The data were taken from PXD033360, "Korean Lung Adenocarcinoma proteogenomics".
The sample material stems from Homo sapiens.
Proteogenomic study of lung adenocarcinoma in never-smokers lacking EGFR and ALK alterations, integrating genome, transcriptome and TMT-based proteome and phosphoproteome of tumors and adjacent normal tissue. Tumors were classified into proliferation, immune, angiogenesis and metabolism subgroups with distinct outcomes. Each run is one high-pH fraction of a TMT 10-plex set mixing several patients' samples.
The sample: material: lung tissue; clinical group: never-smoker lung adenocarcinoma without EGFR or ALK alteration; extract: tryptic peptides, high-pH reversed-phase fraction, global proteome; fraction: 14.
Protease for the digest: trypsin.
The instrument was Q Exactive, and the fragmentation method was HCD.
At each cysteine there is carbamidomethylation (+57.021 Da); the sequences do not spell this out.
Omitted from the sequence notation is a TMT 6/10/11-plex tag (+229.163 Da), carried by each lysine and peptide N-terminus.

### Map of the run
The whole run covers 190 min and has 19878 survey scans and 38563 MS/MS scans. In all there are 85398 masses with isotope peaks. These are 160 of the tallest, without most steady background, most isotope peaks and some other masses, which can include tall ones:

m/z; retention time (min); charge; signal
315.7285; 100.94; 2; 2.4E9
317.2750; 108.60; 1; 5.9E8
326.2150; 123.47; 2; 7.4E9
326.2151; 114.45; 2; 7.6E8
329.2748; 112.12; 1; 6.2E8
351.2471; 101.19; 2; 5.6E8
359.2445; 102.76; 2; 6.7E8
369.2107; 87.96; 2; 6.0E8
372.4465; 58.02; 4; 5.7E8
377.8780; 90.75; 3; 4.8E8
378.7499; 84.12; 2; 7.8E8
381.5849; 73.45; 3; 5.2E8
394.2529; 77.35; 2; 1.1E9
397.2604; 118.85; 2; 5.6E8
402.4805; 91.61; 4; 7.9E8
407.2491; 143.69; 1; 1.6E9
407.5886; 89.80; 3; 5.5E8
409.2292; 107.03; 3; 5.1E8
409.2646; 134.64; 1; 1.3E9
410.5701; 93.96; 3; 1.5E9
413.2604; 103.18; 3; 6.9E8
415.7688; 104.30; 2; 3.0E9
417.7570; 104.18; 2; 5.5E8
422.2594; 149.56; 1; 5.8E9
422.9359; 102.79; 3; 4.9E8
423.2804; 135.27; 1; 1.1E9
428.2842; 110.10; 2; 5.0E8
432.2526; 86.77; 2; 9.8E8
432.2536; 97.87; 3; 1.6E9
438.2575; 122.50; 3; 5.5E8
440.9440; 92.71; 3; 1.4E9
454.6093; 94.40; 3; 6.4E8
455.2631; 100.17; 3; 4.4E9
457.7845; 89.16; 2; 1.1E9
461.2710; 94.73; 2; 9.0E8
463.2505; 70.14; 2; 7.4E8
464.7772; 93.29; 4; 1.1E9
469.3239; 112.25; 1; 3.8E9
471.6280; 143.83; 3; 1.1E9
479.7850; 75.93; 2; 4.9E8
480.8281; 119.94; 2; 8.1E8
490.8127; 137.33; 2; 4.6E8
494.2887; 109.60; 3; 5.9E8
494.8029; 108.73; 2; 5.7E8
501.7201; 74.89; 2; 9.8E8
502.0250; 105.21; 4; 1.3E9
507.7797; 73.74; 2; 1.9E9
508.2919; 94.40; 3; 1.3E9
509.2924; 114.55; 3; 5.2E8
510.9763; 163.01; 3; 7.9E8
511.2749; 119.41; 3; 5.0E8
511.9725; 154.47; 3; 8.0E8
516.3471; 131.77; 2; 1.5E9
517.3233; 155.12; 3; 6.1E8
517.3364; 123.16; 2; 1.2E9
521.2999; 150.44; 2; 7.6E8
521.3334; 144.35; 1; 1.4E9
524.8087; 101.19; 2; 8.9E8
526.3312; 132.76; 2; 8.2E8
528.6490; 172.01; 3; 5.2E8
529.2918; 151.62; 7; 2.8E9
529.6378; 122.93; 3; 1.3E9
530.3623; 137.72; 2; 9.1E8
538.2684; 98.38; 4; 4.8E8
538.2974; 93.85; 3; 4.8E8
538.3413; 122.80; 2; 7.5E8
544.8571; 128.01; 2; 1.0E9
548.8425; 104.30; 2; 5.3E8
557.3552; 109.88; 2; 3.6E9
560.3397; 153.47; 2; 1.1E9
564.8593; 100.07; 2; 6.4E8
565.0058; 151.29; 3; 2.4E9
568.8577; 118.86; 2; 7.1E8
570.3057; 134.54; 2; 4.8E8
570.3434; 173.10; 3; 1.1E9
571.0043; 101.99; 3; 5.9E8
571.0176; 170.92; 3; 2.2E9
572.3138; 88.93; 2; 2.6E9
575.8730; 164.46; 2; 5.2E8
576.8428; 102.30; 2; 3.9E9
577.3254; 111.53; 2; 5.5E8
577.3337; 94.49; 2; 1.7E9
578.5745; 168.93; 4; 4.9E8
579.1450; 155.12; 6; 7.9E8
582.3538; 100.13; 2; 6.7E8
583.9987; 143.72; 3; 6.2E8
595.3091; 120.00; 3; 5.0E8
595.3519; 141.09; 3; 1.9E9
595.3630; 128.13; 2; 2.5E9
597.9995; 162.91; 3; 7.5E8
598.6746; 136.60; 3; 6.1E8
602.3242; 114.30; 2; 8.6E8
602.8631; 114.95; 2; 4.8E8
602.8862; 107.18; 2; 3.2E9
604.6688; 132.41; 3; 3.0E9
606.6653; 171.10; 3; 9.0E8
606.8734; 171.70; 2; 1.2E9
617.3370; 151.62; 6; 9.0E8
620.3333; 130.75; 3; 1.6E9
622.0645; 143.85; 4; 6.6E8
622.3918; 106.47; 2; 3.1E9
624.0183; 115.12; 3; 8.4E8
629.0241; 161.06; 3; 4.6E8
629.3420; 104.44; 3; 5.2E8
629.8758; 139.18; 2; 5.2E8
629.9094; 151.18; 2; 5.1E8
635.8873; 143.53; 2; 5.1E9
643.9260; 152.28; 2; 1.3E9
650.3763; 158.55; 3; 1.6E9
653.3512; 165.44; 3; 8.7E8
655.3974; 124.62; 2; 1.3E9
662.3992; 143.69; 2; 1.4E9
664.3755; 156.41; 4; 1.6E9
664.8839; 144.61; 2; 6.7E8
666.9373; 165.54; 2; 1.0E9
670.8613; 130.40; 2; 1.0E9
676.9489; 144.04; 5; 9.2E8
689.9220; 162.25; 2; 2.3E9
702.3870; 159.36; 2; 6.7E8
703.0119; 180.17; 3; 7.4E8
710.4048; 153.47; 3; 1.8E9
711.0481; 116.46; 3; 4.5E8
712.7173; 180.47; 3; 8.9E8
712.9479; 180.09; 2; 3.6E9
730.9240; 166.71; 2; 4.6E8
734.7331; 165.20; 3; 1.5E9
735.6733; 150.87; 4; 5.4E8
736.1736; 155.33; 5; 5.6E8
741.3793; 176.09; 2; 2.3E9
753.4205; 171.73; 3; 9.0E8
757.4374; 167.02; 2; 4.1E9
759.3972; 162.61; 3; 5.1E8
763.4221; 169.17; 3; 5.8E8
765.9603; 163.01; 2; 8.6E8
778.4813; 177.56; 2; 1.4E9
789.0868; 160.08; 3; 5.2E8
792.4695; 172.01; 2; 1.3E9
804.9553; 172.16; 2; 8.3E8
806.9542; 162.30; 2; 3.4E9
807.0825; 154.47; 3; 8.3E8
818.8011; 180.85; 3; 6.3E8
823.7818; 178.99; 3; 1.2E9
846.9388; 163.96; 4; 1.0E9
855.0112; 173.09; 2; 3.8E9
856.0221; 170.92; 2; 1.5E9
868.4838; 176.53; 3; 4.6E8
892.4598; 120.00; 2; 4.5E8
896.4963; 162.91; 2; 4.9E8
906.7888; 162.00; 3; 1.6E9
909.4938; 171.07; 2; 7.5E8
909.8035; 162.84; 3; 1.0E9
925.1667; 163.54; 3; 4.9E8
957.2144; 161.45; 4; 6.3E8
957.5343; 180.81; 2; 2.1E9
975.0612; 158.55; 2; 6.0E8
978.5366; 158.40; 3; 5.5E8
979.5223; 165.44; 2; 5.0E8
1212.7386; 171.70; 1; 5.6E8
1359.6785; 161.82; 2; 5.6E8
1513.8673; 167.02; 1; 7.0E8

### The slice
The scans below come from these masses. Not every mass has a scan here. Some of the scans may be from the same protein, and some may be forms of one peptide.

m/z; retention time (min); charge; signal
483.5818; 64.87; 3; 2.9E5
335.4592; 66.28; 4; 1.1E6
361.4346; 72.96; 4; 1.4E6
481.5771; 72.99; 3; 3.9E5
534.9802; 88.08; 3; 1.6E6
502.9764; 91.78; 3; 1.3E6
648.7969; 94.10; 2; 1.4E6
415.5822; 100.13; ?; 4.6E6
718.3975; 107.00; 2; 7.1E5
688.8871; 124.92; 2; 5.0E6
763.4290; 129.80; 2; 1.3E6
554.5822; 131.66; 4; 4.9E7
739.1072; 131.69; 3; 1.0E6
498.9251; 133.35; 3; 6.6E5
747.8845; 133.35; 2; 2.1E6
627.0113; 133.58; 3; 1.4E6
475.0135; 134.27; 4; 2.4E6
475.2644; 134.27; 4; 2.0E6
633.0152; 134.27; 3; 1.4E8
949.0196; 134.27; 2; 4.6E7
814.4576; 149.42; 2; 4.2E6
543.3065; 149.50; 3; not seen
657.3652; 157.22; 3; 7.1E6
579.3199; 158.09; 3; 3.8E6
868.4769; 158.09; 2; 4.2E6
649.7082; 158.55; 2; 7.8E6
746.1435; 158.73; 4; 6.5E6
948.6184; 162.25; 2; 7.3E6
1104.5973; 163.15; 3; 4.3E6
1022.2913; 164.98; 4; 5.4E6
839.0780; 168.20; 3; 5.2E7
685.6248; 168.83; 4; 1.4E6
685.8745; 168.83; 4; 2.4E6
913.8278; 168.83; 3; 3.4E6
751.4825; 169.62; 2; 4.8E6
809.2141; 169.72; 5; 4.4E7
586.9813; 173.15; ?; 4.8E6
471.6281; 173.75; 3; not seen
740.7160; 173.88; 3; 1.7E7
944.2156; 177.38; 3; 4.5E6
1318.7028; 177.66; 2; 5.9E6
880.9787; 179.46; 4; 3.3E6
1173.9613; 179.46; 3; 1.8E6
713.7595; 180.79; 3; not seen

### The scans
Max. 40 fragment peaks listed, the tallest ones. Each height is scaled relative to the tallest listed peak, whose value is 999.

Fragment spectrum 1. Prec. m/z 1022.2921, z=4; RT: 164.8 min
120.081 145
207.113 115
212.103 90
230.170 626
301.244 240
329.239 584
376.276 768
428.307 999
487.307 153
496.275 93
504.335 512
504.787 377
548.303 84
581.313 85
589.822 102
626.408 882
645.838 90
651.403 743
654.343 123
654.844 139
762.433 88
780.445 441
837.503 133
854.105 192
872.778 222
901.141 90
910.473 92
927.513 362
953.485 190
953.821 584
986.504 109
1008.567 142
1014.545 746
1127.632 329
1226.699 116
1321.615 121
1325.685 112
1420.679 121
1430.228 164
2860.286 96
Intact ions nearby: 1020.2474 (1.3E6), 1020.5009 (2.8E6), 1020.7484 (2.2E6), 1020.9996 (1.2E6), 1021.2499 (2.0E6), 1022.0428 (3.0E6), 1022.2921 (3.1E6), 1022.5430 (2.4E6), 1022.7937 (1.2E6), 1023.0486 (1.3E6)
Fragment ions:
  376.28 y1
  504.34 y2
  651.40 y3
  780.45 y4
  927.51 y5
  1014.55 y6
  1127.63 y7
  1226.70 y8
  329.24 b1
  428.31 b2
  626.41 b4
  837.50 b6
  1008.57 b8
  1325.69 b11
  872.78 b23(3+)
  910.47 b24(3+)
  953.49 b25(3+)
  986.50 b26(3+)
  487.31 y2-NH3
  762.43 y4-H2O
  301.24 a1
  212.10 int PN
  120.08 imm. F
  230.17 tag ion
  953.82 b25(3+) M+1
Sequences that fit:
- VVPTPNNGSTELVALHRNEGEDGLEVLSFEFQK as its M+2 isotope [moderate]
- VVPTPNNGSTELVALHRN(+0.98)EGEDGLEVLSFEFQK as its M+1 isotope [very weak]

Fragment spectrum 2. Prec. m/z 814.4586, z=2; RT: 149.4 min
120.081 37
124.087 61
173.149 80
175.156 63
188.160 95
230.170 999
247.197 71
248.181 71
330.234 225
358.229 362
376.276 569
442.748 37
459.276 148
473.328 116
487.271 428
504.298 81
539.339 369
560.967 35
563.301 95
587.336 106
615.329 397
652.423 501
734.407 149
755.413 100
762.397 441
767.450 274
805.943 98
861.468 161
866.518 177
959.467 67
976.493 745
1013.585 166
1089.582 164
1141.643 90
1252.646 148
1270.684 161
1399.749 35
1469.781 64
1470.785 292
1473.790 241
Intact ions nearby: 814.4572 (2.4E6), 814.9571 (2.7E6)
Fragment ions:
  376.28 y1
  539.34 y2
  652.42 y3
  767.45 y4
  866.52 y5
  1013.59 y6
  1141.64 y7
  1270.68 y8
  358.23 b1
  487.27 b2
  615.33 b3
  762.40 b4
  861.47 b5
  976.49 b6
  1089.58 b7
  1252.65 b8
  959.47 b6-NH3
  330.23 a1
  459.28 a2
  587.34 a3
  734.41 a4
  805.94 parent-NH3(2+)
  120.08 imm. F
  230.17 tag ion
Sequences that fit:
- QEQFVDLYK [very strong]

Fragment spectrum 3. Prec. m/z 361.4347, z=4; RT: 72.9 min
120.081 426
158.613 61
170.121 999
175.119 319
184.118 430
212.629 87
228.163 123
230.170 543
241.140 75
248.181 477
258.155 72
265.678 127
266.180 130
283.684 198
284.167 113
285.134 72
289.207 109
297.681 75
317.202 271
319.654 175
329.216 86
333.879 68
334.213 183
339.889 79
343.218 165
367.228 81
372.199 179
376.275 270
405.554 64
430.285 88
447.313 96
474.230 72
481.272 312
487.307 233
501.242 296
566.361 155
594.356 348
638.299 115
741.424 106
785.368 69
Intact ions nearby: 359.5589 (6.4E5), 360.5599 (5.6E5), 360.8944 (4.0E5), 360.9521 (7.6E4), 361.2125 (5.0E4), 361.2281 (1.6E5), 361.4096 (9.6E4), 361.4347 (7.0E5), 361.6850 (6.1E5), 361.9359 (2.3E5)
Fragment ions:
  175.12 y1
  367.23 b1
  184.12 b1(2+)
  212.63 b2(2+)
  481.27 b3
  241.14 b3(2+)
  594.36 b4
  297.68 b4(2+)
  741.42 b5
  258.16 y2-CH4SO
  372.20 y3-CH4SO
  501.24 y4-CH4SO
  638.30 y5-CH4SO
  785.37 y6-CH4SO
  566.36 a4
  120.08 imm. F
  230.17 tag ion
Sequences that fit:
- HGGLFHENM(+15.99)R [very strong]

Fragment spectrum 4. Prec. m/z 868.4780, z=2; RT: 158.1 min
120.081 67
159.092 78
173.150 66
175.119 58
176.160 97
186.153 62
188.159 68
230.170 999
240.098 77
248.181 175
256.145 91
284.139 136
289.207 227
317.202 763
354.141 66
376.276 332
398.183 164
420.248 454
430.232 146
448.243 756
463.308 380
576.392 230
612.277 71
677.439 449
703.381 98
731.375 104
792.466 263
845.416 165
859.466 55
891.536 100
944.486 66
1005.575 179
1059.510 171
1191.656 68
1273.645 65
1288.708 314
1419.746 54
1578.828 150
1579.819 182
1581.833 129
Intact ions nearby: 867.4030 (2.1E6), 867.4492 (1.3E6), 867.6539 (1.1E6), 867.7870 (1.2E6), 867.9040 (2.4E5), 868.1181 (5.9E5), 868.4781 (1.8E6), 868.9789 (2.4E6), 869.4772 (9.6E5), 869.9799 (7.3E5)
Fragment ions:
  376.28 y1
  463.31 y2
  576.39 y3
  677.44 y4
  792.47 y5
  891.54 y6
  1005.58 y7
  1191.66 y8
  1288.71 y9
  1419.75 y10
  317.20 b1
  448.24 b2
  731.38 b4
  845.42 b5
  944.49 b6
  1059.51 b7
  1273.65 b9
  430.23 b2-H2O
  289.21 a1
  420.25 a2
  703.38 a4
  859.47 parent-H2O(2+)
  256.15 int PW-CO
  284.14 int PW
  398.18 int PWN
  612.28 int PWNVD
  159.09 imm. W
  230.17 tag ion
Sequences that fit:
- SMPWNVDTLSK [very strong]

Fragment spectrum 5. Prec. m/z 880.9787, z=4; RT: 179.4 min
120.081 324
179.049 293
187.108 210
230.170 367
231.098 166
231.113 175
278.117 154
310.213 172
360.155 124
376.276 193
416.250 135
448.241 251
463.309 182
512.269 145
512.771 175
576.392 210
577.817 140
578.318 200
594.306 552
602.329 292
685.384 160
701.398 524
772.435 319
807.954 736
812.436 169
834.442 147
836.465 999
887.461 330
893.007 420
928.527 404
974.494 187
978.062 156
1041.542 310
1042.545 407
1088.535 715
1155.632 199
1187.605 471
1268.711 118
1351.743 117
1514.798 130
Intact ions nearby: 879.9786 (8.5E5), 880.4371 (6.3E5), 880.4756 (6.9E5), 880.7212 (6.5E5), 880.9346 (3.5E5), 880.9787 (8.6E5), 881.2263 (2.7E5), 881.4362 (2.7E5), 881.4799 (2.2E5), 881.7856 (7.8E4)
Fragment ions:
  376.28 y1
  463.31 y2
  576.39 y3
  807.95 y13(2+)
  836.47 y14(2+)
  893.01 y15(2+)
  928.53 y16(2+)
  978.06 y17(2+)
  416.25 b1
  602.33 b2
  701.40 b3
  772.44 b4
  887.46 b5
  974.49 b6
  1088.54 b7
  1187.61 b8
  187.11 int SV
  231.10 int TE
  120.08 imm. F
  230.17 tag ion
Sequences that fit:
- WWVADSNVFTEVAIGPSVLNAARDDISK as its M+2 isotope [strong]

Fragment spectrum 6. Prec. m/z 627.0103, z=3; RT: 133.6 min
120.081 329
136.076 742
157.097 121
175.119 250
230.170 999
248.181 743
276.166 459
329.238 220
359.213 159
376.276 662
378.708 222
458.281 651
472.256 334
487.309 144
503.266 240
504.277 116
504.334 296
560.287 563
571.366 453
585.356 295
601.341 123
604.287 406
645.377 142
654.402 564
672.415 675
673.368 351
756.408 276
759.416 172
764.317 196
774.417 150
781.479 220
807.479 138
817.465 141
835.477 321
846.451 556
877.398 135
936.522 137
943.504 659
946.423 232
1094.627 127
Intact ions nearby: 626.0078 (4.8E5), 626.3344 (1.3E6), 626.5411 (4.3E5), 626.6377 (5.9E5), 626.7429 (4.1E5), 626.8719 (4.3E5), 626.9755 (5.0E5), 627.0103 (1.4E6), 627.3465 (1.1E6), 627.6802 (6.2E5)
Fragment ions:
  376.28 y1
  504.33 y2
  759.42 y5
  846.45 y6
  943.50 y7
  472.26 y7(2+)
  329.24 b1
  458.28 b2
  571.37 b3
  672.42 b4
  835.48 b5
  936.52 b6
  487.31 y2-NH3
  645.38 y4-NH3
  654.40 b4-H2O
  817.47 b5-H2O
  807.48 a5
  136.08 imm. Y
  230.17 tag ion
Sequences that fit:
- VEITYTPSD(-18.01)GTQK [moderate]
- VEITYTPSDGT(-18.01)QK [very weak]
- VEITYTPS(-18.01)DGTQK [very weak]

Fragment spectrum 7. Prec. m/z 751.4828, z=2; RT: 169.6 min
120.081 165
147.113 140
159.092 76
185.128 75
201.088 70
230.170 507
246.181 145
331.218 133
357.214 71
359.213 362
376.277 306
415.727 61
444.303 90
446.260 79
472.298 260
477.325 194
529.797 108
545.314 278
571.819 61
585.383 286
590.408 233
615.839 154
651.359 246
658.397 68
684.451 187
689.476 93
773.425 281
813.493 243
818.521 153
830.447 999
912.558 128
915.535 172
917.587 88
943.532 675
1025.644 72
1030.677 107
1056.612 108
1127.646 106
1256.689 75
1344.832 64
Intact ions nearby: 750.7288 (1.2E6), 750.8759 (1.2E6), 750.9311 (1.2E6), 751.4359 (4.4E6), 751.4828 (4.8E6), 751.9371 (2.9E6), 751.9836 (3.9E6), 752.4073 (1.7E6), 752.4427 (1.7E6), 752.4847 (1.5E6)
Fragment ions:
  376.28 y1
  477.33 y2
  590.41 y3
  689.48 y4
  818.52 y5
  917.59 y6
  1030.68 y7
  359.21 b1
  472.30 b2
  585.38 b3
  684.45 b4
  813.49 b5
  912.56 b6
  1025.64 b7
  331.22 a1
  444.30 a2
  230.17 tag ion
Sequences that fit:
- EILVEVLTK [very strong]

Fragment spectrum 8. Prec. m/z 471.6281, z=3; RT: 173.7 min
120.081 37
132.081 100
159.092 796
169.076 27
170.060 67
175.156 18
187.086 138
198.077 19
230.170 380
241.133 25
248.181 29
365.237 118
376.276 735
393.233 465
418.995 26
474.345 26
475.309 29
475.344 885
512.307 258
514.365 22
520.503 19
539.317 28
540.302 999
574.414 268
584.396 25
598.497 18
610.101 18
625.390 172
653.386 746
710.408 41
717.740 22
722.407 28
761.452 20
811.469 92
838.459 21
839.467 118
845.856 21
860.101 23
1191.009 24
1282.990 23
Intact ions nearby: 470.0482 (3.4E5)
Fragment ions:
  376.28 y1
  475.34 y2
  574.41 y3
  393.23 b1
  540.30 b2
  653.39 b3
  839.47 b4
  365.24 a1
  512.31 a2
  625.39 a3
  811.47 a4
  120.08 imm. F
  159.09 imm. W
  230.17 tag ion
Sequences that fit:
- YFLWVVK [very strong]

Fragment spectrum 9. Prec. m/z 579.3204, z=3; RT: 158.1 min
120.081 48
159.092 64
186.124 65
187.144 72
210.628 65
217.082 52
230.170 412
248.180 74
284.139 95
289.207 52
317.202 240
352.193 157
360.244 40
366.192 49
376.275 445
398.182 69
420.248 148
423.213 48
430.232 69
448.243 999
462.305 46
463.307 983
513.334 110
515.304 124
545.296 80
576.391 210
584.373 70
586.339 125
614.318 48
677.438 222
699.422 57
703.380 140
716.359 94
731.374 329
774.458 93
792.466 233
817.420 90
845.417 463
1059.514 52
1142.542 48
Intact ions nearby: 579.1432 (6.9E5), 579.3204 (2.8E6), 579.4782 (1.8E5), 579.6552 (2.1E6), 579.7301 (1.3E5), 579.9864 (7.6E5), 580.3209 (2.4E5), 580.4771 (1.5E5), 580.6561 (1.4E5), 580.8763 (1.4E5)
Same neutral mass as scan 4, in a different charge state and at about the same time. Shared peaks include scan 4's b4, b5, b7, y1, y2, y3, y4 and y5.
Fragment ions:
  376.28 y1
  463.31 y2
  576.39 y3
  677.44 y4
  792.47 y5
  317.20 b1
  448.24 b2
  545.30 b3
  731.37 b4
  845.42 b5
  1059.51 b7
  774.46 y5-H2O
  430.23 b2-H2O
  1142.54 b8-H2O
  289.21 a1
  420.25 a2
  703.38 a4
  817.42 a5
  217.08 int DT
  284.14 int PW
  398.18 int PWN
  159.09 imm. W
  230.17 tag ion
Sequences that fit:
- SMPWNVDTLSK [very strong]

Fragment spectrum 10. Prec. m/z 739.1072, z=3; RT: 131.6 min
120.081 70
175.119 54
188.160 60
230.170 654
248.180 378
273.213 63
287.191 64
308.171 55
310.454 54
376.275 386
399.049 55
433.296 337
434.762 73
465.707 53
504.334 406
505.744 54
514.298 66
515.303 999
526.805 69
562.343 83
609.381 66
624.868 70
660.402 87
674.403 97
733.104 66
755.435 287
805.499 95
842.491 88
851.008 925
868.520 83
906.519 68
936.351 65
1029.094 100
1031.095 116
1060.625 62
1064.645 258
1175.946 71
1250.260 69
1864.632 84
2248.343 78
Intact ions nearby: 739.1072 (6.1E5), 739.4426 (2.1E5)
Fragment ions:
  376.28 y1
  433.30 y2
  504.33 y3
  755.44 y6
  868.52 y7
  434.76 y7(2+)
  1064.65 y9
  851.01 y15(2+)
  287.19 b1
  515.30 b3
  526.81 b8(2+)
  624.87 b10(2+)
  674.40 b11(2+)
  842.49 y15-NH3(2+)
  733.10 parent-H2O(3+)
  230.17 tag ion
Sequences that fit:
- GLDPARVNVPVIGGHAGK [very strong]

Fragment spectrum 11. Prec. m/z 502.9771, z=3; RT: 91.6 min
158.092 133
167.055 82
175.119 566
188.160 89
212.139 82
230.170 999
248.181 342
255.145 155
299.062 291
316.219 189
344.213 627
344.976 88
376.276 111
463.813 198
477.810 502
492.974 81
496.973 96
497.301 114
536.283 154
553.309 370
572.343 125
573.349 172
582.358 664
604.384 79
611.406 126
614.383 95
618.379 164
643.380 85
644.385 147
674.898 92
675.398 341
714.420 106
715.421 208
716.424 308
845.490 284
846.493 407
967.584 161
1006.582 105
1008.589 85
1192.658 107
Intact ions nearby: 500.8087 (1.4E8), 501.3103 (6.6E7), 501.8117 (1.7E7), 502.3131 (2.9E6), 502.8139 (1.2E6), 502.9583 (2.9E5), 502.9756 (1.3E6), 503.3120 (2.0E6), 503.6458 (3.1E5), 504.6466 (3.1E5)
Fragment ions:
  175.12 y1
  553.31 y5
  967.58 y7
  582.36 y9(2+)
  344.21 b1
  477.81 b5(2+)
  618.38 b8(2+)
  158.09 y1-NH3
  255.15 y2-NH3
  536.28 y5-NH3
  573.35 y9-H2O(2+)
  316.22 a1
  496.97 parent-H2O(3+)
  497.30 parent-NH3(3+)
  611.41 int PVGK
  230.17 tag ion
Sequences that fit:
- NPVGKPPSPR [very strong]

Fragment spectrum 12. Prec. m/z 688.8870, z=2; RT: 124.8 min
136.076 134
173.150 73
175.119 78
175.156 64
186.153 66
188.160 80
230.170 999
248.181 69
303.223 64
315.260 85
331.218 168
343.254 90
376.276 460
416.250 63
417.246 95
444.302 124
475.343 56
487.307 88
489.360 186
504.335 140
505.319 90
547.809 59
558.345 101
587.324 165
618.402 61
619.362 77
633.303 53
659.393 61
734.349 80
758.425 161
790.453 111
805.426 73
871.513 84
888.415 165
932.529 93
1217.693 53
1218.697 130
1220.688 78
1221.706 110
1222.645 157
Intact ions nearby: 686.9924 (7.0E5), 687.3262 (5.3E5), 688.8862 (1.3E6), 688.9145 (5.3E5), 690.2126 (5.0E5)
Fragment ions:
  376.28 y1
  489.36 y2
  790.45 y5
  343.25 b1
  587.32 b3
  888.42 b6
  315.26 a1
  444.30 a2
  230.17 tag ion
Sequences that fit:
- IEDGEDLK [strong]

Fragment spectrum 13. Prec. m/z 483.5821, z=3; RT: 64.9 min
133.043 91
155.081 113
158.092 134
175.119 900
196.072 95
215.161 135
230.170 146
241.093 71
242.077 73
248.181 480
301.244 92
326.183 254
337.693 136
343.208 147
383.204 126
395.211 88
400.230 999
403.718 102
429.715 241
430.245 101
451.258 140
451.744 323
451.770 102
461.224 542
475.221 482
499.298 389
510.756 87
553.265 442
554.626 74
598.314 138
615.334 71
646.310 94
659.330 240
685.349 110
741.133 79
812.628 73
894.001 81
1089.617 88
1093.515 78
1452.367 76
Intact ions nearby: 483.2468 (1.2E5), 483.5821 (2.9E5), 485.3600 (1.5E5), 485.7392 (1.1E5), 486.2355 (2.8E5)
Fragment ions:
  175.12 y1
  343.21 y3
  400.23 y4
  499.30 y5
  659.33 y6
  475.22 b7(2+)
  553.27 b9(2+)
  158.09 y1-NH3
  326.18 y3-NH3
  383.20 y4-NH3
  598.31 b4-NH3
  685.35 b5-NH3
  155.08 int GP
  133.04 imm. C(cam)
  230.17 tag ion
Sequences that fit:
- RDGGSSCVGPAR as its M+1 isotope [very strong]

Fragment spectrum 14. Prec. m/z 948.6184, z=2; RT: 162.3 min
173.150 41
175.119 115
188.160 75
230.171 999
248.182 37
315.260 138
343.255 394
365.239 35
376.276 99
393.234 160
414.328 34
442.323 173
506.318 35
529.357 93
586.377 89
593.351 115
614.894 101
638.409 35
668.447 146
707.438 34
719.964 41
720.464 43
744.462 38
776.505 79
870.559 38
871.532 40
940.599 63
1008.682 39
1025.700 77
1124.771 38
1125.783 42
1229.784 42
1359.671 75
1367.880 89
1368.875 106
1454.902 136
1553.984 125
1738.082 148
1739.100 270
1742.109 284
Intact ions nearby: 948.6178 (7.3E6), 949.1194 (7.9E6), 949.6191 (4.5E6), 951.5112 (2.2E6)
Fragment ions:
  175.12 y1
  668.45 y6
  1025.70 y7
  1124.77 y8
  1367.88 y10
  1454.90 y11
  1553.98 y12
  343.26 b1
  442.32 b2
  529.36 b3
  586.38 b4
  871.53 b6
  614.89 b7(2+)
  719.96 b9(2+)
  776.51 b10(2+)
  1008.68 y7-NH3
  315.26 a1
  414.33 a2
  230.17 tag ion
  720.46 b9(2+) M+1
  1125.78 y8 M+1
  1368.88 y10 M+1
Sequences that fit:
- LVSGWVKPIIIGR [strong]

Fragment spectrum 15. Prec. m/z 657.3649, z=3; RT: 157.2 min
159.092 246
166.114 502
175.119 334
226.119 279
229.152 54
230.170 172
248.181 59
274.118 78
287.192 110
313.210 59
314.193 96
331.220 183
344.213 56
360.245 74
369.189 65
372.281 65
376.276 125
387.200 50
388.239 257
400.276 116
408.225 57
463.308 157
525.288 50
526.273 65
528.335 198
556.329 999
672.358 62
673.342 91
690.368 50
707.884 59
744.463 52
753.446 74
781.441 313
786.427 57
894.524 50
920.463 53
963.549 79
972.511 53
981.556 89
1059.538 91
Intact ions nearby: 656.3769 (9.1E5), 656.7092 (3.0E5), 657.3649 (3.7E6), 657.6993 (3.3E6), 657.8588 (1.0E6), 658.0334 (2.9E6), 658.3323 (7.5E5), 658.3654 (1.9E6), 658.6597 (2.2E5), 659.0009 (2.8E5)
Fragment ions:
  175.12 y1
  331.22 y2
  166.11 y2(2+)
  690.37 y5
  707.88 y11(2+)
  287.19 b1
  388.24 b2
  556.33 b4
  781.44 b6
  894.52 b7
  981.56 b8
  313.21 y2-H2O
  314.19 y2-NH3
  525.29 y4-H2O
  526.27 y4-NH3
  672.36 y5-H2O
  673.34 y5-NH3
  786.43 y6-NH3
  972.51 y7-NH3
  1059.54 y8-NH3
  963.55 b8-H2O
  360.25 a2
  528.34 a4
  753.45 a6
  226.12 int PQ
  274.12 int SW
  369.19 int PDR
  387.20 int ISW
  159.09 imm. W
  230.17 tag ion
Sequences that fit:
- GTPAPQISWIFPDRR [very strong]

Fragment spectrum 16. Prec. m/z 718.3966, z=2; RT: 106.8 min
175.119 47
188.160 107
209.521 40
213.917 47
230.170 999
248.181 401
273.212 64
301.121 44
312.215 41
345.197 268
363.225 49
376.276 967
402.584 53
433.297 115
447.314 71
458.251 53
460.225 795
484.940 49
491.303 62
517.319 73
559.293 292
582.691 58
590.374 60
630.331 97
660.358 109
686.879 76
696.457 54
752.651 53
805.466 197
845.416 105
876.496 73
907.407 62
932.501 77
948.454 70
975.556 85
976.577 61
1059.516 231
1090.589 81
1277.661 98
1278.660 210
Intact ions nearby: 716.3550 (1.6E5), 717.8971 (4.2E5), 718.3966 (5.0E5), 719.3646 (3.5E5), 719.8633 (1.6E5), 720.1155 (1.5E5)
Fragment ions:
  376.28 y1
  491.30 y2
  590.37 y3
  805.47 y5
  876.50 y6
  1090.59 y8
  345.20 b1
  460.23 b2
  559.29 b3
  630.33 b4
  845.42 b6
  1059.52 b8
  230.17 tag ion
Sequences that fit:
- DDVATNVDK as its M+1 isotope [very strong]

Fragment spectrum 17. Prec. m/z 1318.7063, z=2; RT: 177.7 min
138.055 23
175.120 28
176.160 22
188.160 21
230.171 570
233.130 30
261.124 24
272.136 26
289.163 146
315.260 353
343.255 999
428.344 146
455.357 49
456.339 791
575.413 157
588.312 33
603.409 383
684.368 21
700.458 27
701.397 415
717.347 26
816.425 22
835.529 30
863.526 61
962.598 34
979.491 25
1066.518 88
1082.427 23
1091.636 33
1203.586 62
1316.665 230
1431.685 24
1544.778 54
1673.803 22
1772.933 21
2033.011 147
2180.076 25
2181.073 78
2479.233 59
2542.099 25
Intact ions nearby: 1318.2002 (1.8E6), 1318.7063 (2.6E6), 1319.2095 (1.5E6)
Fragment ions:
  175.12 y1
  289.16 y2
  588.31 y5
  701.40 y6
  816.43 y7
  979.49 y8
  1066.52 y9
  1203.59 y10
  1316.67 y11
  1431.69 y12
  1544.78 y13
  2033.01 y17
  2180.08 y18
  343.26 b1
  456.34 b2
  603.41 b3
  700.46 b4
  863.53 b5
  962.60 b6
  1091.64 b7
  272.14 y2-NH3
  684.37 y6-NH3
  315.26 a1
  428.34 a2
  575.41 a3
  835.53 a5
  233.13 int PY-CO
  261.12 int PY
  717.35 int PYVELD
  230.17 tag ion
  2181.07 y18 M+1
Sequences that fit:
- LIFPYVELDLHSYDLGIENR as its M+1 isotope [very strong]

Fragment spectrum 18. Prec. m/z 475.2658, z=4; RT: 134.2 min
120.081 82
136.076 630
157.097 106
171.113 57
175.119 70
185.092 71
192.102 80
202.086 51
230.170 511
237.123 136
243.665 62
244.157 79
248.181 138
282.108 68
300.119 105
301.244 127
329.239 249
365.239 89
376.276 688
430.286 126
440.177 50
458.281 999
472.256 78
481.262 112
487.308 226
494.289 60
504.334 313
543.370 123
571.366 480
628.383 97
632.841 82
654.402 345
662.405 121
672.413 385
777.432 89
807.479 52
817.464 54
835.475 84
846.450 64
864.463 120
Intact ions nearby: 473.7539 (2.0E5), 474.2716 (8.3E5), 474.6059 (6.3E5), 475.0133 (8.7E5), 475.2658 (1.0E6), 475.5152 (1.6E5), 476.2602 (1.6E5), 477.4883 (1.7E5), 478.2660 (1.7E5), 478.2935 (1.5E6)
Fragment ions:
  376.28 y1
  504.33 y2
  662.41 y4
  777.43 y5
  864.46 y6
  481.26 y7(2+)
  329.24 b1
  458.28 b2
  571.37 b3
  672.41 b4
  835.48 b5
  487.31 y2-NH3
  244.16 y2-NH3(2+)
  846.45 y6-H2O
  472.26 y7-H2O(2+)
  654.40 b4-H2O
  817.46 b5-H2O
  301.24 a1
  430.29 a2
  543.37 a3
  807.48 a5
  157.10 int PS-CO
  185.09 int PS
  282.11 int PSD-H2O
  300.12 int PSD
  136.08 imm. Y
  230.17 tag ion
Sequences that fit:
- VEITYTPSDGTQK as its M+1 isotope [very strong]

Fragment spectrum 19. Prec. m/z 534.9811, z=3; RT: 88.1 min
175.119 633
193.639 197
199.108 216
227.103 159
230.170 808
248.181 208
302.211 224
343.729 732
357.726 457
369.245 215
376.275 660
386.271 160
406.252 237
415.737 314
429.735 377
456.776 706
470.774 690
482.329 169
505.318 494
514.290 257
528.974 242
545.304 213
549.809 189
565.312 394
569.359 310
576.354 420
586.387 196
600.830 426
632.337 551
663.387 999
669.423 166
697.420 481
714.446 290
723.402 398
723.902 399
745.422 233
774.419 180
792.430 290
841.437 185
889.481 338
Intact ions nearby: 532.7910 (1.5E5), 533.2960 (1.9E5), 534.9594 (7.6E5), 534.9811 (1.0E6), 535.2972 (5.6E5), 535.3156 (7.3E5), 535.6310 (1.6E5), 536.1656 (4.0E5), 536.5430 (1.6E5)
Fragment ions:
  376.28 y1
  505.32 y2
  576.35 y3
  663.39 y4
  792.43 y5
  889.48 y6
  386.27 b1
  193.64 b1(2+)
  586.39 b3
  714.45 b4
  357.73 b4(2+)
  406.25 b5(2+)
  470.77 b6(2+)
  514.29 b7(2+)
  549.81 b8(2+)
  774.42 y5-H2O
  482.33 b2-NH3
  569.36 b3-NH3
  697.42 b4-NH3
  528.97 parent-H2O(3+)
  199.11 int PE-CO
  227.10 int PE
  230.17 tag ion
Sequences that fit:
- RLSQPESAEK [very strong]

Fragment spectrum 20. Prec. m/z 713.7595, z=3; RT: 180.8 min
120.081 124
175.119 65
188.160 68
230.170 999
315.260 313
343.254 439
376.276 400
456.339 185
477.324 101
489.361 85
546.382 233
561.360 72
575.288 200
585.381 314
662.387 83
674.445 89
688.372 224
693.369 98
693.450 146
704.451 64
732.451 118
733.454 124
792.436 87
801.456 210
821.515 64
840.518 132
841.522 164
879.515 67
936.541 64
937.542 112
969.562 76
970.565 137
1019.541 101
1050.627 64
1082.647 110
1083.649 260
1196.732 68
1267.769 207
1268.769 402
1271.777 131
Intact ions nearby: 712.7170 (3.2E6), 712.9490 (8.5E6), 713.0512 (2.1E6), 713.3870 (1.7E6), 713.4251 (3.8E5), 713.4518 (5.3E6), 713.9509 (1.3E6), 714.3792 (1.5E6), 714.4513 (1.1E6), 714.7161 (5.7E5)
Fragment ions:
  376.28 y1
  477.32 y2
  561.36 b3
  674.45 b4
  821.52 b5
  120.08 imm. F
  230.17 tag ion
Sequences that fit:
- AIFIFLSNAGGDLITK as its M+1 isotope [moderate]

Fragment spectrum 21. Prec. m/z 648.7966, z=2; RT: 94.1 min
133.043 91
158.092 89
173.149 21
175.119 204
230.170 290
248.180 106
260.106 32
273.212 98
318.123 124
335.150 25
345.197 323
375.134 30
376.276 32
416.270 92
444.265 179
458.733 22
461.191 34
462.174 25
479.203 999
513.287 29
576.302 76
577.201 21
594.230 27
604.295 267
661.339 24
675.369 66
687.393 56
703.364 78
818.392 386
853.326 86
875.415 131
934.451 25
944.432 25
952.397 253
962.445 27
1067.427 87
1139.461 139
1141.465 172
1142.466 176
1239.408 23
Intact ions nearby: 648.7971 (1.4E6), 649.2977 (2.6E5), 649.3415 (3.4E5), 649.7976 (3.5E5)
Fragment ions:
  175.12 y1
  335.15 y2
  479.20 y4
  594.23 y5
  853.33 y7
  952.40 y8
  345.20 b1
  444.27 b2
  604.30 b3
  703.36 b4
  818.39 b5
  875.42 b6
  962.45 b7
  158.09 y1-NH3
  318.12 y2-NH3
  461.19 y4-H2O
  462.17 y4-NH3
  577.20 y5-NH3
  944.43 b7-H2O
  416.27 a2
  576.30 a3
  675.37 a4
  934.45 a7
  260.11 int VC
  375.13 int CVD
  133.04 imm. C(cam)
  230.17 tag ion
Sequences that fit:
- DVCVDGSCR [very strong]

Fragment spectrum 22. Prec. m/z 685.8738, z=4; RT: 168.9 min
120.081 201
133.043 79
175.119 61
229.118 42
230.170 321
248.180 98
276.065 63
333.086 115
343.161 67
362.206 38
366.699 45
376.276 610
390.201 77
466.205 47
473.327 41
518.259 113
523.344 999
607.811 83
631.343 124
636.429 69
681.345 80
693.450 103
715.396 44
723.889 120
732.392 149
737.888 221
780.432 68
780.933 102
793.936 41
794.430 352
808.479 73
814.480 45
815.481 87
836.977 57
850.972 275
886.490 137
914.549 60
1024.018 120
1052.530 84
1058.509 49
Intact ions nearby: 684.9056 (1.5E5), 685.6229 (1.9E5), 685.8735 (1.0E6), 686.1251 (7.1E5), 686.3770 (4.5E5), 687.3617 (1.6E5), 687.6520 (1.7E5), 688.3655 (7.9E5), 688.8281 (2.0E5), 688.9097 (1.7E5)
Fragment ions:
  376.28 y1
  523.34 y2
  636.43 y3
  693.45 y4
  808.48 y5
  390.20 b1
  518.26 b2
  631.34 b3
  732.39 b4
  1058.51 b7
  607.81 b8(2+)
  681.35 b9(2+)
  737.89 b10(2+)
  794.43 b11(2+)
  850.97 b12(2+)
  886.49 b13(2+)
  1024.02 b15(2+)
  1052.53 b16(2+)
  362.21 a1
  276.07 int CD
  333.09 int CDG
  120.08 imm. F
  133.04 imm. C(cam)
  230.17 tag ion
Sequences that fit:
- CQLTPNDRFILLACDGLFK as its M+1 isotope [very strong]

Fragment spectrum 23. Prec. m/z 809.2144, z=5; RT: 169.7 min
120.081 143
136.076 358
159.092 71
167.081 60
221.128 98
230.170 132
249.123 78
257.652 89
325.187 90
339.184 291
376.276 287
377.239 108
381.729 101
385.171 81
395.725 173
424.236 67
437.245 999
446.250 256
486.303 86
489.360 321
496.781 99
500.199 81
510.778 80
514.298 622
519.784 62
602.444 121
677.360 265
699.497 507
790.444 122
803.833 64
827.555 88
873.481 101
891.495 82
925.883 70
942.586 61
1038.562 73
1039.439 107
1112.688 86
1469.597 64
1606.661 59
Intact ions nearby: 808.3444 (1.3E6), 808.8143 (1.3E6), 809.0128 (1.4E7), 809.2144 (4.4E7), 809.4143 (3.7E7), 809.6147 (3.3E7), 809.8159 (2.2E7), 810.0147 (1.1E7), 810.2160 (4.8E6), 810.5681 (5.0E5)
Fragment ions:
  376.28 y1
  489.36 y2
  602.44 y3
  699.50 y4
  827.56 y5
  942.59 y6
  1112.69 y8
  377.24 b1
  514.30 b2
  257.65 b2(2+)
  677.36 b3
  339.18 b3(2+)
  790.44 b4
  395.73 b4(2+)
  891.50 b5
  446.25 b5(2+)
  1038.56 b6
  519.78 b6(2+)
  873.48 b5-H2O
  437.25 b5-H2O(2+)
  510.78 b6-H2O(2+)
  486.30 a2
  221.13 int TF-CO
  249.12 int TF
  385.17 int PSAE
  500.20 int PSAED
  120.08 imm. F
  136.08 imm. Y
  159.09 imm. W
  230.17 tag ion
Sequences that fit:
- FHYLTFVPSAEDFYDCRVEHWGLDQPLLK as its M+1 isotope [strong]

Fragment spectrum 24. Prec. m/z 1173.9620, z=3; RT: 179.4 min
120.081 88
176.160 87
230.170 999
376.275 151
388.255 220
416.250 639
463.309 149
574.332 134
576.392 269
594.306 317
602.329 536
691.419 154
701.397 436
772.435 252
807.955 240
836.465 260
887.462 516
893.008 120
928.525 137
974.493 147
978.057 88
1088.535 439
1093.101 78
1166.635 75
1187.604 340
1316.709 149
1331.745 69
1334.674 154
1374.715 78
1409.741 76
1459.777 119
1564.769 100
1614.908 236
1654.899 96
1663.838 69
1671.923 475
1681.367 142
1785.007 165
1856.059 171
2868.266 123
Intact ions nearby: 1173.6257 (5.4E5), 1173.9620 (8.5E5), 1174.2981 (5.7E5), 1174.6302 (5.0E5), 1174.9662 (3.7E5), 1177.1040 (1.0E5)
Fragment ions:
  376.28 y1
  463.31 y2
  576.39 y3
  691.42 y4
  1331.75 y10
  1614.91 y13
  807.96 y13(2+)
  1671.92 y14
  836.47 y14(2+)
  1785.01 y15
  893.01 y15(2+)
  1856.06 y16
  928.53 y16(2+)
  978.06 y17(2+)
  1093.10 y19(2+)
  1166.64 y20(2+)
  1316.71 y23(2+)
  1409.74 y25(2+)
  416.25 b1
  602.33 b2
  701.40 b3
  772.44 b4
  887.46 b5
  974.49 b6
  1088.54 b7
  1187.60 b8
  1334.67 b9
  1564.77 b11
  1663.84 b12
  1654.90 y14-NH3
  388.26 a1
  574.33 a2
  120.08 imm. F
  230.17 tag ion
Sequences that fit:
- WWVADSNVFTEVAIGPSVLNAARDDISK as its M+1 isotope [very strong]

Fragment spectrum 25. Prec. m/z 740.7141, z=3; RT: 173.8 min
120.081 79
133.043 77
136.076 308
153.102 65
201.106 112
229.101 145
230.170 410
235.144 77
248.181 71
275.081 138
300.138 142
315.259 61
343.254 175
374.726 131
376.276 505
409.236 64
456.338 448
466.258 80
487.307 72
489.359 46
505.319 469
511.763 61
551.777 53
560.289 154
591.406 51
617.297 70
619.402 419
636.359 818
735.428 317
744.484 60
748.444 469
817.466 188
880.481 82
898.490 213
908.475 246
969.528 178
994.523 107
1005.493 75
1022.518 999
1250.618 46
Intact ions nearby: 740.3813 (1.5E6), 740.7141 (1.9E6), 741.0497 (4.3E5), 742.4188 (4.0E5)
Fragment ions: no ion series assigned
Sequences that fit: unassigned

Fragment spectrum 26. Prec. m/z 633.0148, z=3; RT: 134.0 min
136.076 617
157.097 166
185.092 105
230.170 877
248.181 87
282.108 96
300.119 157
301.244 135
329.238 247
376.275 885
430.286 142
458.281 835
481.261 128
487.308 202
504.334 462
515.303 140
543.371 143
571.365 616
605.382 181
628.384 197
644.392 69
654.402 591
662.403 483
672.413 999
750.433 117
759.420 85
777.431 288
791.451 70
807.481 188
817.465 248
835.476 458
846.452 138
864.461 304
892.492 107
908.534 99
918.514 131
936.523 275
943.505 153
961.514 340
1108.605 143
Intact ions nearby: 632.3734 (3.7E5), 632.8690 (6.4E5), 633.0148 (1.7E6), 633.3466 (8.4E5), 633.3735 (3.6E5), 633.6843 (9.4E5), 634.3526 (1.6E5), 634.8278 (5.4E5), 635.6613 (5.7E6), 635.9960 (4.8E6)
Fragment ions:
  376.28 y1
  504.33 y2
  605.38 y3
  662.40 y4
  777.43 y5
  864.46 y6
  961.51 y7
  481.26 y7(2+)
  329.24 b1
  458.28 b2
  571.37 b3
  672.41 b4
  835.48 b5
  936.52 b6
  487.31 y2-NH3
  644.39 y4-H2O
  759.42 y5-H2O
  846.45 y6-H2O
  943.51 y7-H2O
  654.40 b4-H2O
  817.47 b5-H2O
  918.51 b6-H2O
  301.24 a1
  430.29 a2
  543.37 a3
  807.48 a5
  908.53 a6
  157.10 int PS-CO
  185.09 int PS
  282.11 int PSD-H2O
  300.12 int PSD
  136.08 imm. Y
  230.17 tag ion
Sequences that fit:
- VEITYTPSDGTQK [very strong]

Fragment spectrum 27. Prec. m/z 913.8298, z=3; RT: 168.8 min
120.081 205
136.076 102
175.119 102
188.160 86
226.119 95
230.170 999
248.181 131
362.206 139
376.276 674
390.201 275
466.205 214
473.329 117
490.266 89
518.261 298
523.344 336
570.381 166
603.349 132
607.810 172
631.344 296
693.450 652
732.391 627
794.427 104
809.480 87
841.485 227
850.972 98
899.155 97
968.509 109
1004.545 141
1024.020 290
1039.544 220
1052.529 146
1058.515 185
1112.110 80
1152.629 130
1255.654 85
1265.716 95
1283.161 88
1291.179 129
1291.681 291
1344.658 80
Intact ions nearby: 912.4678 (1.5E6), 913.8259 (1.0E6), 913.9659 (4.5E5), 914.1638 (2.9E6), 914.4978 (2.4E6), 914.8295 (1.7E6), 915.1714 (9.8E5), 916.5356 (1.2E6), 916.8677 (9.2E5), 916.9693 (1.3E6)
Fragment ions:
  376.28 y1
  523.34 y2
  693.45 y4
  968.51 y6
  1039.54 y7
  1152.63 y8
  1265.72 y9
  841.49 y12(2+)
  1004.55 y15(2+)
  390.20 b1
  518.26 b2
  631.34 b3
  732.39 b4
  1058.52 b7
  607.81 b8(2+)
  794.43 b11(2+)
  850.97 b12(2+)
  1024.02 b15(2+)
  1052.53 b16(2+)
  1344.66 b9-NH3
  362.21 a1
  490.27 a2
  603.35 a3
  120.08 imm. F
  230.17 tag ion
Sequences that fit:
- CQLTPNDRFILLACDGLFK [very strong]

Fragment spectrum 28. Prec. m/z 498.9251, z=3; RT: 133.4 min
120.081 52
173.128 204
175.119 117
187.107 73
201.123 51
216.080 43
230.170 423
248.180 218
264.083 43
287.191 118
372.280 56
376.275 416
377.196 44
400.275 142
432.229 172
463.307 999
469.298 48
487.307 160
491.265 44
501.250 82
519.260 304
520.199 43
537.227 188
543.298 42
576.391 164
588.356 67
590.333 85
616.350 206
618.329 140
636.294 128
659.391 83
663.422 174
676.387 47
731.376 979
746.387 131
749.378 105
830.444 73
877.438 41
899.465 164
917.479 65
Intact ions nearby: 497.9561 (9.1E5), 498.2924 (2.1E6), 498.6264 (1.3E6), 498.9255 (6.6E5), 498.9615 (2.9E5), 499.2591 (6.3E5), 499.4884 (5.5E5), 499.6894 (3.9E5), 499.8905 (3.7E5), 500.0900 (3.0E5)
Fragment ions:
  175.12 y1
  377.20 y3
  537.23 y4
  636.29 y5
  749.38 y6
  877.44 y7
  432.23 b2
  519.26 b3
  618.33 b4
  746.39 b5
  520.20 y4-NH3
  501.25 b3-H2O
  491.27 a3
  590.33 a4
  230.17 tag ion
Sequences that fit:
- SDSVQLVCMAR [very strong]

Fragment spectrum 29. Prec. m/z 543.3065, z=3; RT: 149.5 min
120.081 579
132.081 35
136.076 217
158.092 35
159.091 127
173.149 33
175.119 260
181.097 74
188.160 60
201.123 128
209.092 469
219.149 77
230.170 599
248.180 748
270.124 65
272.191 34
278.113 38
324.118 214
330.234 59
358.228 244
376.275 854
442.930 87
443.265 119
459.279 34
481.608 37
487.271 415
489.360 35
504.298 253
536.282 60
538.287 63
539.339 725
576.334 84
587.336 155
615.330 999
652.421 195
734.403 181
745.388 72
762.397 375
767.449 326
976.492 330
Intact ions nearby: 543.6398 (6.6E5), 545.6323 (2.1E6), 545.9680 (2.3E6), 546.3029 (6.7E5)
The same neutral mass as scan 2, in a different charge state and at about the same time. The peaks in common include that scan's b2, b3, b4, b6, y1, y2, y3 and y4.
Fragment ions:
  376.28 y1
  539.34 y2
  652.42 y3
  767.45 y4
  358.23 b1
  487.27 b2
  615.33 b3
  762.40 b4
  976.49 b6
  330.23 a1
  459.28 a2
  587.34 a3
  734.40 a4
  120.08 imm. F
  136.08 imm. Y
  230.17 tag ion
Sequences that fit:
- QEQFVDLYK [very strong]

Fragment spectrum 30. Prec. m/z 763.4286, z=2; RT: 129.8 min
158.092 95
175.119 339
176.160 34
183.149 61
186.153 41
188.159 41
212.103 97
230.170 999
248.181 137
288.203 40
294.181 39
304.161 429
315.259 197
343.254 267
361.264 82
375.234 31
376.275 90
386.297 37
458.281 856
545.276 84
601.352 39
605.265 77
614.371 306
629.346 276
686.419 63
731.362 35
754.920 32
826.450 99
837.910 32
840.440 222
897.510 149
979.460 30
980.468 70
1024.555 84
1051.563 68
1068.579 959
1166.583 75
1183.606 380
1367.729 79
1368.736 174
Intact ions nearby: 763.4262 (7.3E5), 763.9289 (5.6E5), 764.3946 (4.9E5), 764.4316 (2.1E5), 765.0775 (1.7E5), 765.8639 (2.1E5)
Fragment ions:
  175.12 y1
  375.23 y3
  686.42 y6
  897.51 y8
  1068.58 y10
  1183.61 y11
  343.25 b1
  458.28 b2
  629.35 b4
  840.44 b6
  158.09 y1-NH3
  1166.58 y11-NH3
  315.26 a1
  601.35 a4
  754.92 parent-NH3(2+)
  212.10 int NP
  230.17 tag ion
Sequences that fit:
- IN(+0.98)GNPNPITTVR [very strong]

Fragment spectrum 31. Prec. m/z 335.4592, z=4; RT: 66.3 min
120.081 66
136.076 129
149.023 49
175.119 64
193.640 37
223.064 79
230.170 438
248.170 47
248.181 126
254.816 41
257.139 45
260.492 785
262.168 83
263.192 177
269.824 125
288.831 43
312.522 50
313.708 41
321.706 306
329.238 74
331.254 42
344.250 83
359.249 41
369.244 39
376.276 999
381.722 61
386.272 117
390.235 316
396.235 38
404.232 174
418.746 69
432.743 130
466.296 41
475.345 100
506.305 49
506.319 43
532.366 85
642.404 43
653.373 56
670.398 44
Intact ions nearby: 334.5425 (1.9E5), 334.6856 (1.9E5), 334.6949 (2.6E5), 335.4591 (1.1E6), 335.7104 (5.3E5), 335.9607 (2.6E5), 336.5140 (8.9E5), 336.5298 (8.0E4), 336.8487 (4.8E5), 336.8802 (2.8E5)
Fragment ions:
  376.28 y1
  475.35 y2
  532.37 y3
  386.27 b1
  193.64 b1(2+)
  262.17 b2(2+)
  670.40 b3
  404.23 b4(2+)
  269.82 b4(3+)
  432.74 b5(2+)
  288.83 b5(3+)
  359.25 y1-NH3
  506.31 b2-NH3
  653.37 b3-NH3
  642.40 a3
  120.08 imm. F
  230.17 tag ion
Sequences that fit:
- RHFHGVK [strong]

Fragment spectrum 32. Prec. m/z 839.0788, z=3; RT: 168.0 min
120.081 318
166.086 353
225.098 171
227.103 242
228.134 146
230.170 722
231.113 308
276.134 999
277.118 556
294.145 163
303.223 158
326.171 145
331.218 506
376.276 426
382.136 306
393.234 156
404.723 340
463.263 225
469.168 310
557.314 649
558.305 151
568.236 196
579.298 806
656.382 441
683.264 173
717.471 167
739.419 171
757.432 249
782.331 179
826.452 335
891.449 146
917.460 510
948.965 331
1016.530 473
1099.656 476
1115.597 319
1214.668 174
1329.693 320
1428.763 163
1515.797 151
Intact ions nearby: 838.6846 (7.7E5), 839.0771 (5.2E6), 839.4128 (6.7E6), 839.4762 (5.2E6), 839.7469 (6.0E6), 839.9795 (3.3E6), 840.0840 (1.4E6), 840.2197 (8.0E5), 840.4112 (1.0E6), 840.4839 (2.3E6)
Fragment ions:
  166.09 y1
  294.15 y2
  331.22 b1
  557.31 b3
  656.38 b4
  757.43 b5
  917.46 b6
  1016.53 b7
  1115.60 b8
  1214.67 b9
  1329.69 b10
  1428.76 b11
  1515.80 b12
  891.45 b14(2+)
  948.97 b15(2+)
  276.13 y2-H2O
  277.12 y2-NH3
  739.42 b5-H2O
  303.22 a1
  225.10 int SH
  227.10 int PE
  228.13 int VQ
  326.17 int PEV
  382.14 int HED
  469.17 int SHED
  120.08 imm. F
  230.17 tag ion
Sequences that fit:
- TPEVTCVVVDVSHEDPEVQF [very strong]

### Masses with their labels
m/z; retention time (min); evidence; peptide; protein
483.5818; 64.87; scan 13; RDGGSSCVGPAR as its M+1 isotope; PAPLN
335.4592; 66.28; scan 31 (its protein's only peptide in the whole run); RHFHGVK; CFAP298 (rests on one peptide)
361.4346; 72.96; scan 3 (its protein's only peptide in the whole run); HGGLFHENM(+15.99)R; CFHR3 (rests on one peptide)
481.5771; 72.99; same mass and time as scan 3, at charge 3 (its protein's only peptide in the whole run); HGGLFHENM(+15.99)R; CFHR3 (rests on one peptide)
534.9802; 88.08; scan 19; RLSQPESAEK; ACIN1
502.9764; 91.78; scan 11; NPVGKPPSPR; MXRA5
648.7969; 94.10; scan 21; DVCVDGSCR; PAPLN
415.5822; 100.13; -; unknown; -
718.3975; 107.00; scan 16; DDVATNVDK as its M+1 isotope; MXRA5
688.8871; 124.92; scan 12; IEDGEDLK; MYO9B
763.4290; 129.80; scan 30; IN(+0.98)GNPNPITTVR; MXRA5
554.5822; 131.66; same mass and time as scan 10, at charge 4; GLDPARVNVPVIGGHAGK; MDH2
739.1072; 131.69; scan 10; GLDPARVNVPVIGGHAGK; MDH2
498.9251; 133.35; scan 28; SDSVQLVCMAR; MXRA5
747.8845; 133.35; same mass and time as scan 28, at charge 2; SDSVQLVCMAR; MXRA5
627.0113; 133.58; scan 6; VEITYTPSD(-18.01)GTQK (site uncertain); IDH1
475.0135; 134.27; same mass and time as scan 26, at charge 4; VEITYTPSDGTQK; IDH1
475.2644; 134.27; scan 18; VEITYTPSDGTQK as its M+1 isotope; IDH1
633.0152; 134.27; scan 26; VEITYTPSDGTQK; IDH1
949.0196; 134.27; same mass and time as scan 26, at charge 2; VEITYTPSDGTQK; IDH1
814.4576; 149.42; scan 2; QEQFVDLYK; ATP13A1
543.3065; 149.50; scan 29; QEQFVDLYK; ATP13A1
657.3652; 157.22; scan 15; GTPAPQISWIFPDRR; MXRA5
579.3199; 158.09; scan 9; SMPWNVDTLSK; CDC37
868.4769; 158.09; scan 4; SMPWNVDTLSK; CDC37
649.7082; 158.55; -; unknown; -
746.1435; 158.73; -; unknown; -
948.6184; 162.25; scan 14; LVSGWVKPIIIGR; IDH1
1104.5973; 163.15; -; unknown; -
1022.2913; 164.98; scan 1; VVPTPNNGSTELVALHRNEGEDGLEVLSFEFQK as its M+2 isotope (uncertain); ATP13A1
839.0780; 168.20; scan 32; TPEVTCVVVDVSHEDPEVQF; IGHG3 (or a close relative)
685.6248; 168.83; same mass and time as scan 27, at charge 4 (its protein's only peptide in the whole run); CQLTPNDRFILLACDGLFK; ILKAP (rests on one peptide)
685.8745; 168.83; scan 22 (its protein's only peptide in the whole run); CQLTPNDRFILLACDGLFK as its M+1 isotope; ILKAP (rests on one peptide)
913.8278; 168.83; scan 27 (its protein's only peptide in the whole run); CQLTPNDRFILLACDGLFK; ILKAP (rests on one peptide)
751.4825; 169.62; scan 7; EILVEVLTK; MYO9B
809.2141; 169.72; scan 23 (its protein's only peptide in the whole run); FHYLTFVPSAEDFYDCRVEHWGLDQPLLK as its M+1 isotope; HLA-DPA1 (rests on one peptide)
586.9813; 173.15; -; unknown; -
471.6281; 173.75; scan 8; YFLWVVK; GRB2
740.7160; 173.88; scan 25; unknown; -
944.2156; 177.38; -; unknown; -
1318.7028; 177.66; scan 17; LIFPYVELDLHSYDLGIENR as its M+1 isotope; IDH1
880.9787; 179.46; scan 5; WWVADSNVFTEVAIGPSVLNAARDDISK as its M+2 isotope; IARS2
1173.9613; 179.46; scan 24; WWVADSNVFTEVAIGPSVLNAARDDISK as its M+1 isotope; IARS2
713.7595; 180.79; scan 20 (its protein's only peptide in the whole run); AIFIFLSNAGGDLITK as its M+1 isotope (uncertain); TOR1B, if the peptide is right (rests on one peptide)

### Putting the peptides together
- Scans 1, 2 and 29: 2 peptides of Endoplasmic reticulum transmembrane helix translocase (ATP13A1, Q9HD20). These scans cover residues 144-176 and 1084-1092 of its 1204 residues.
- Scans 6, 14, 17, 18 and 26: 3 peptides of Isocitrate dehydrogenase [NADP] cytoplasmic (IDH1, O75874). These scans cover residues 30-49, 120-132 and 152-164 of its 414 residues.
- Scans 7 and 12: 2 peptides of Unconventional myosin-IXb (MYO9B, Q13459). These scans cover residues 371-378 and 447-455 of its 2157 residues.
- Scans 11, 15, 16, 28 and 30: 5 peptides of Matrix-remodeling-associated protein 5 (MXRA5, Q9NR99). These scans cover residues 1328-1336, 1712-1721, 1976-1990, 2442-2453 and 2511-2521 of its 2828 residues.
- Scans 13 and 21: 2 peptides of Papilin (PAPLN, O95428). These scans cover residues 58-69 and 147-155 of its 1278 residues.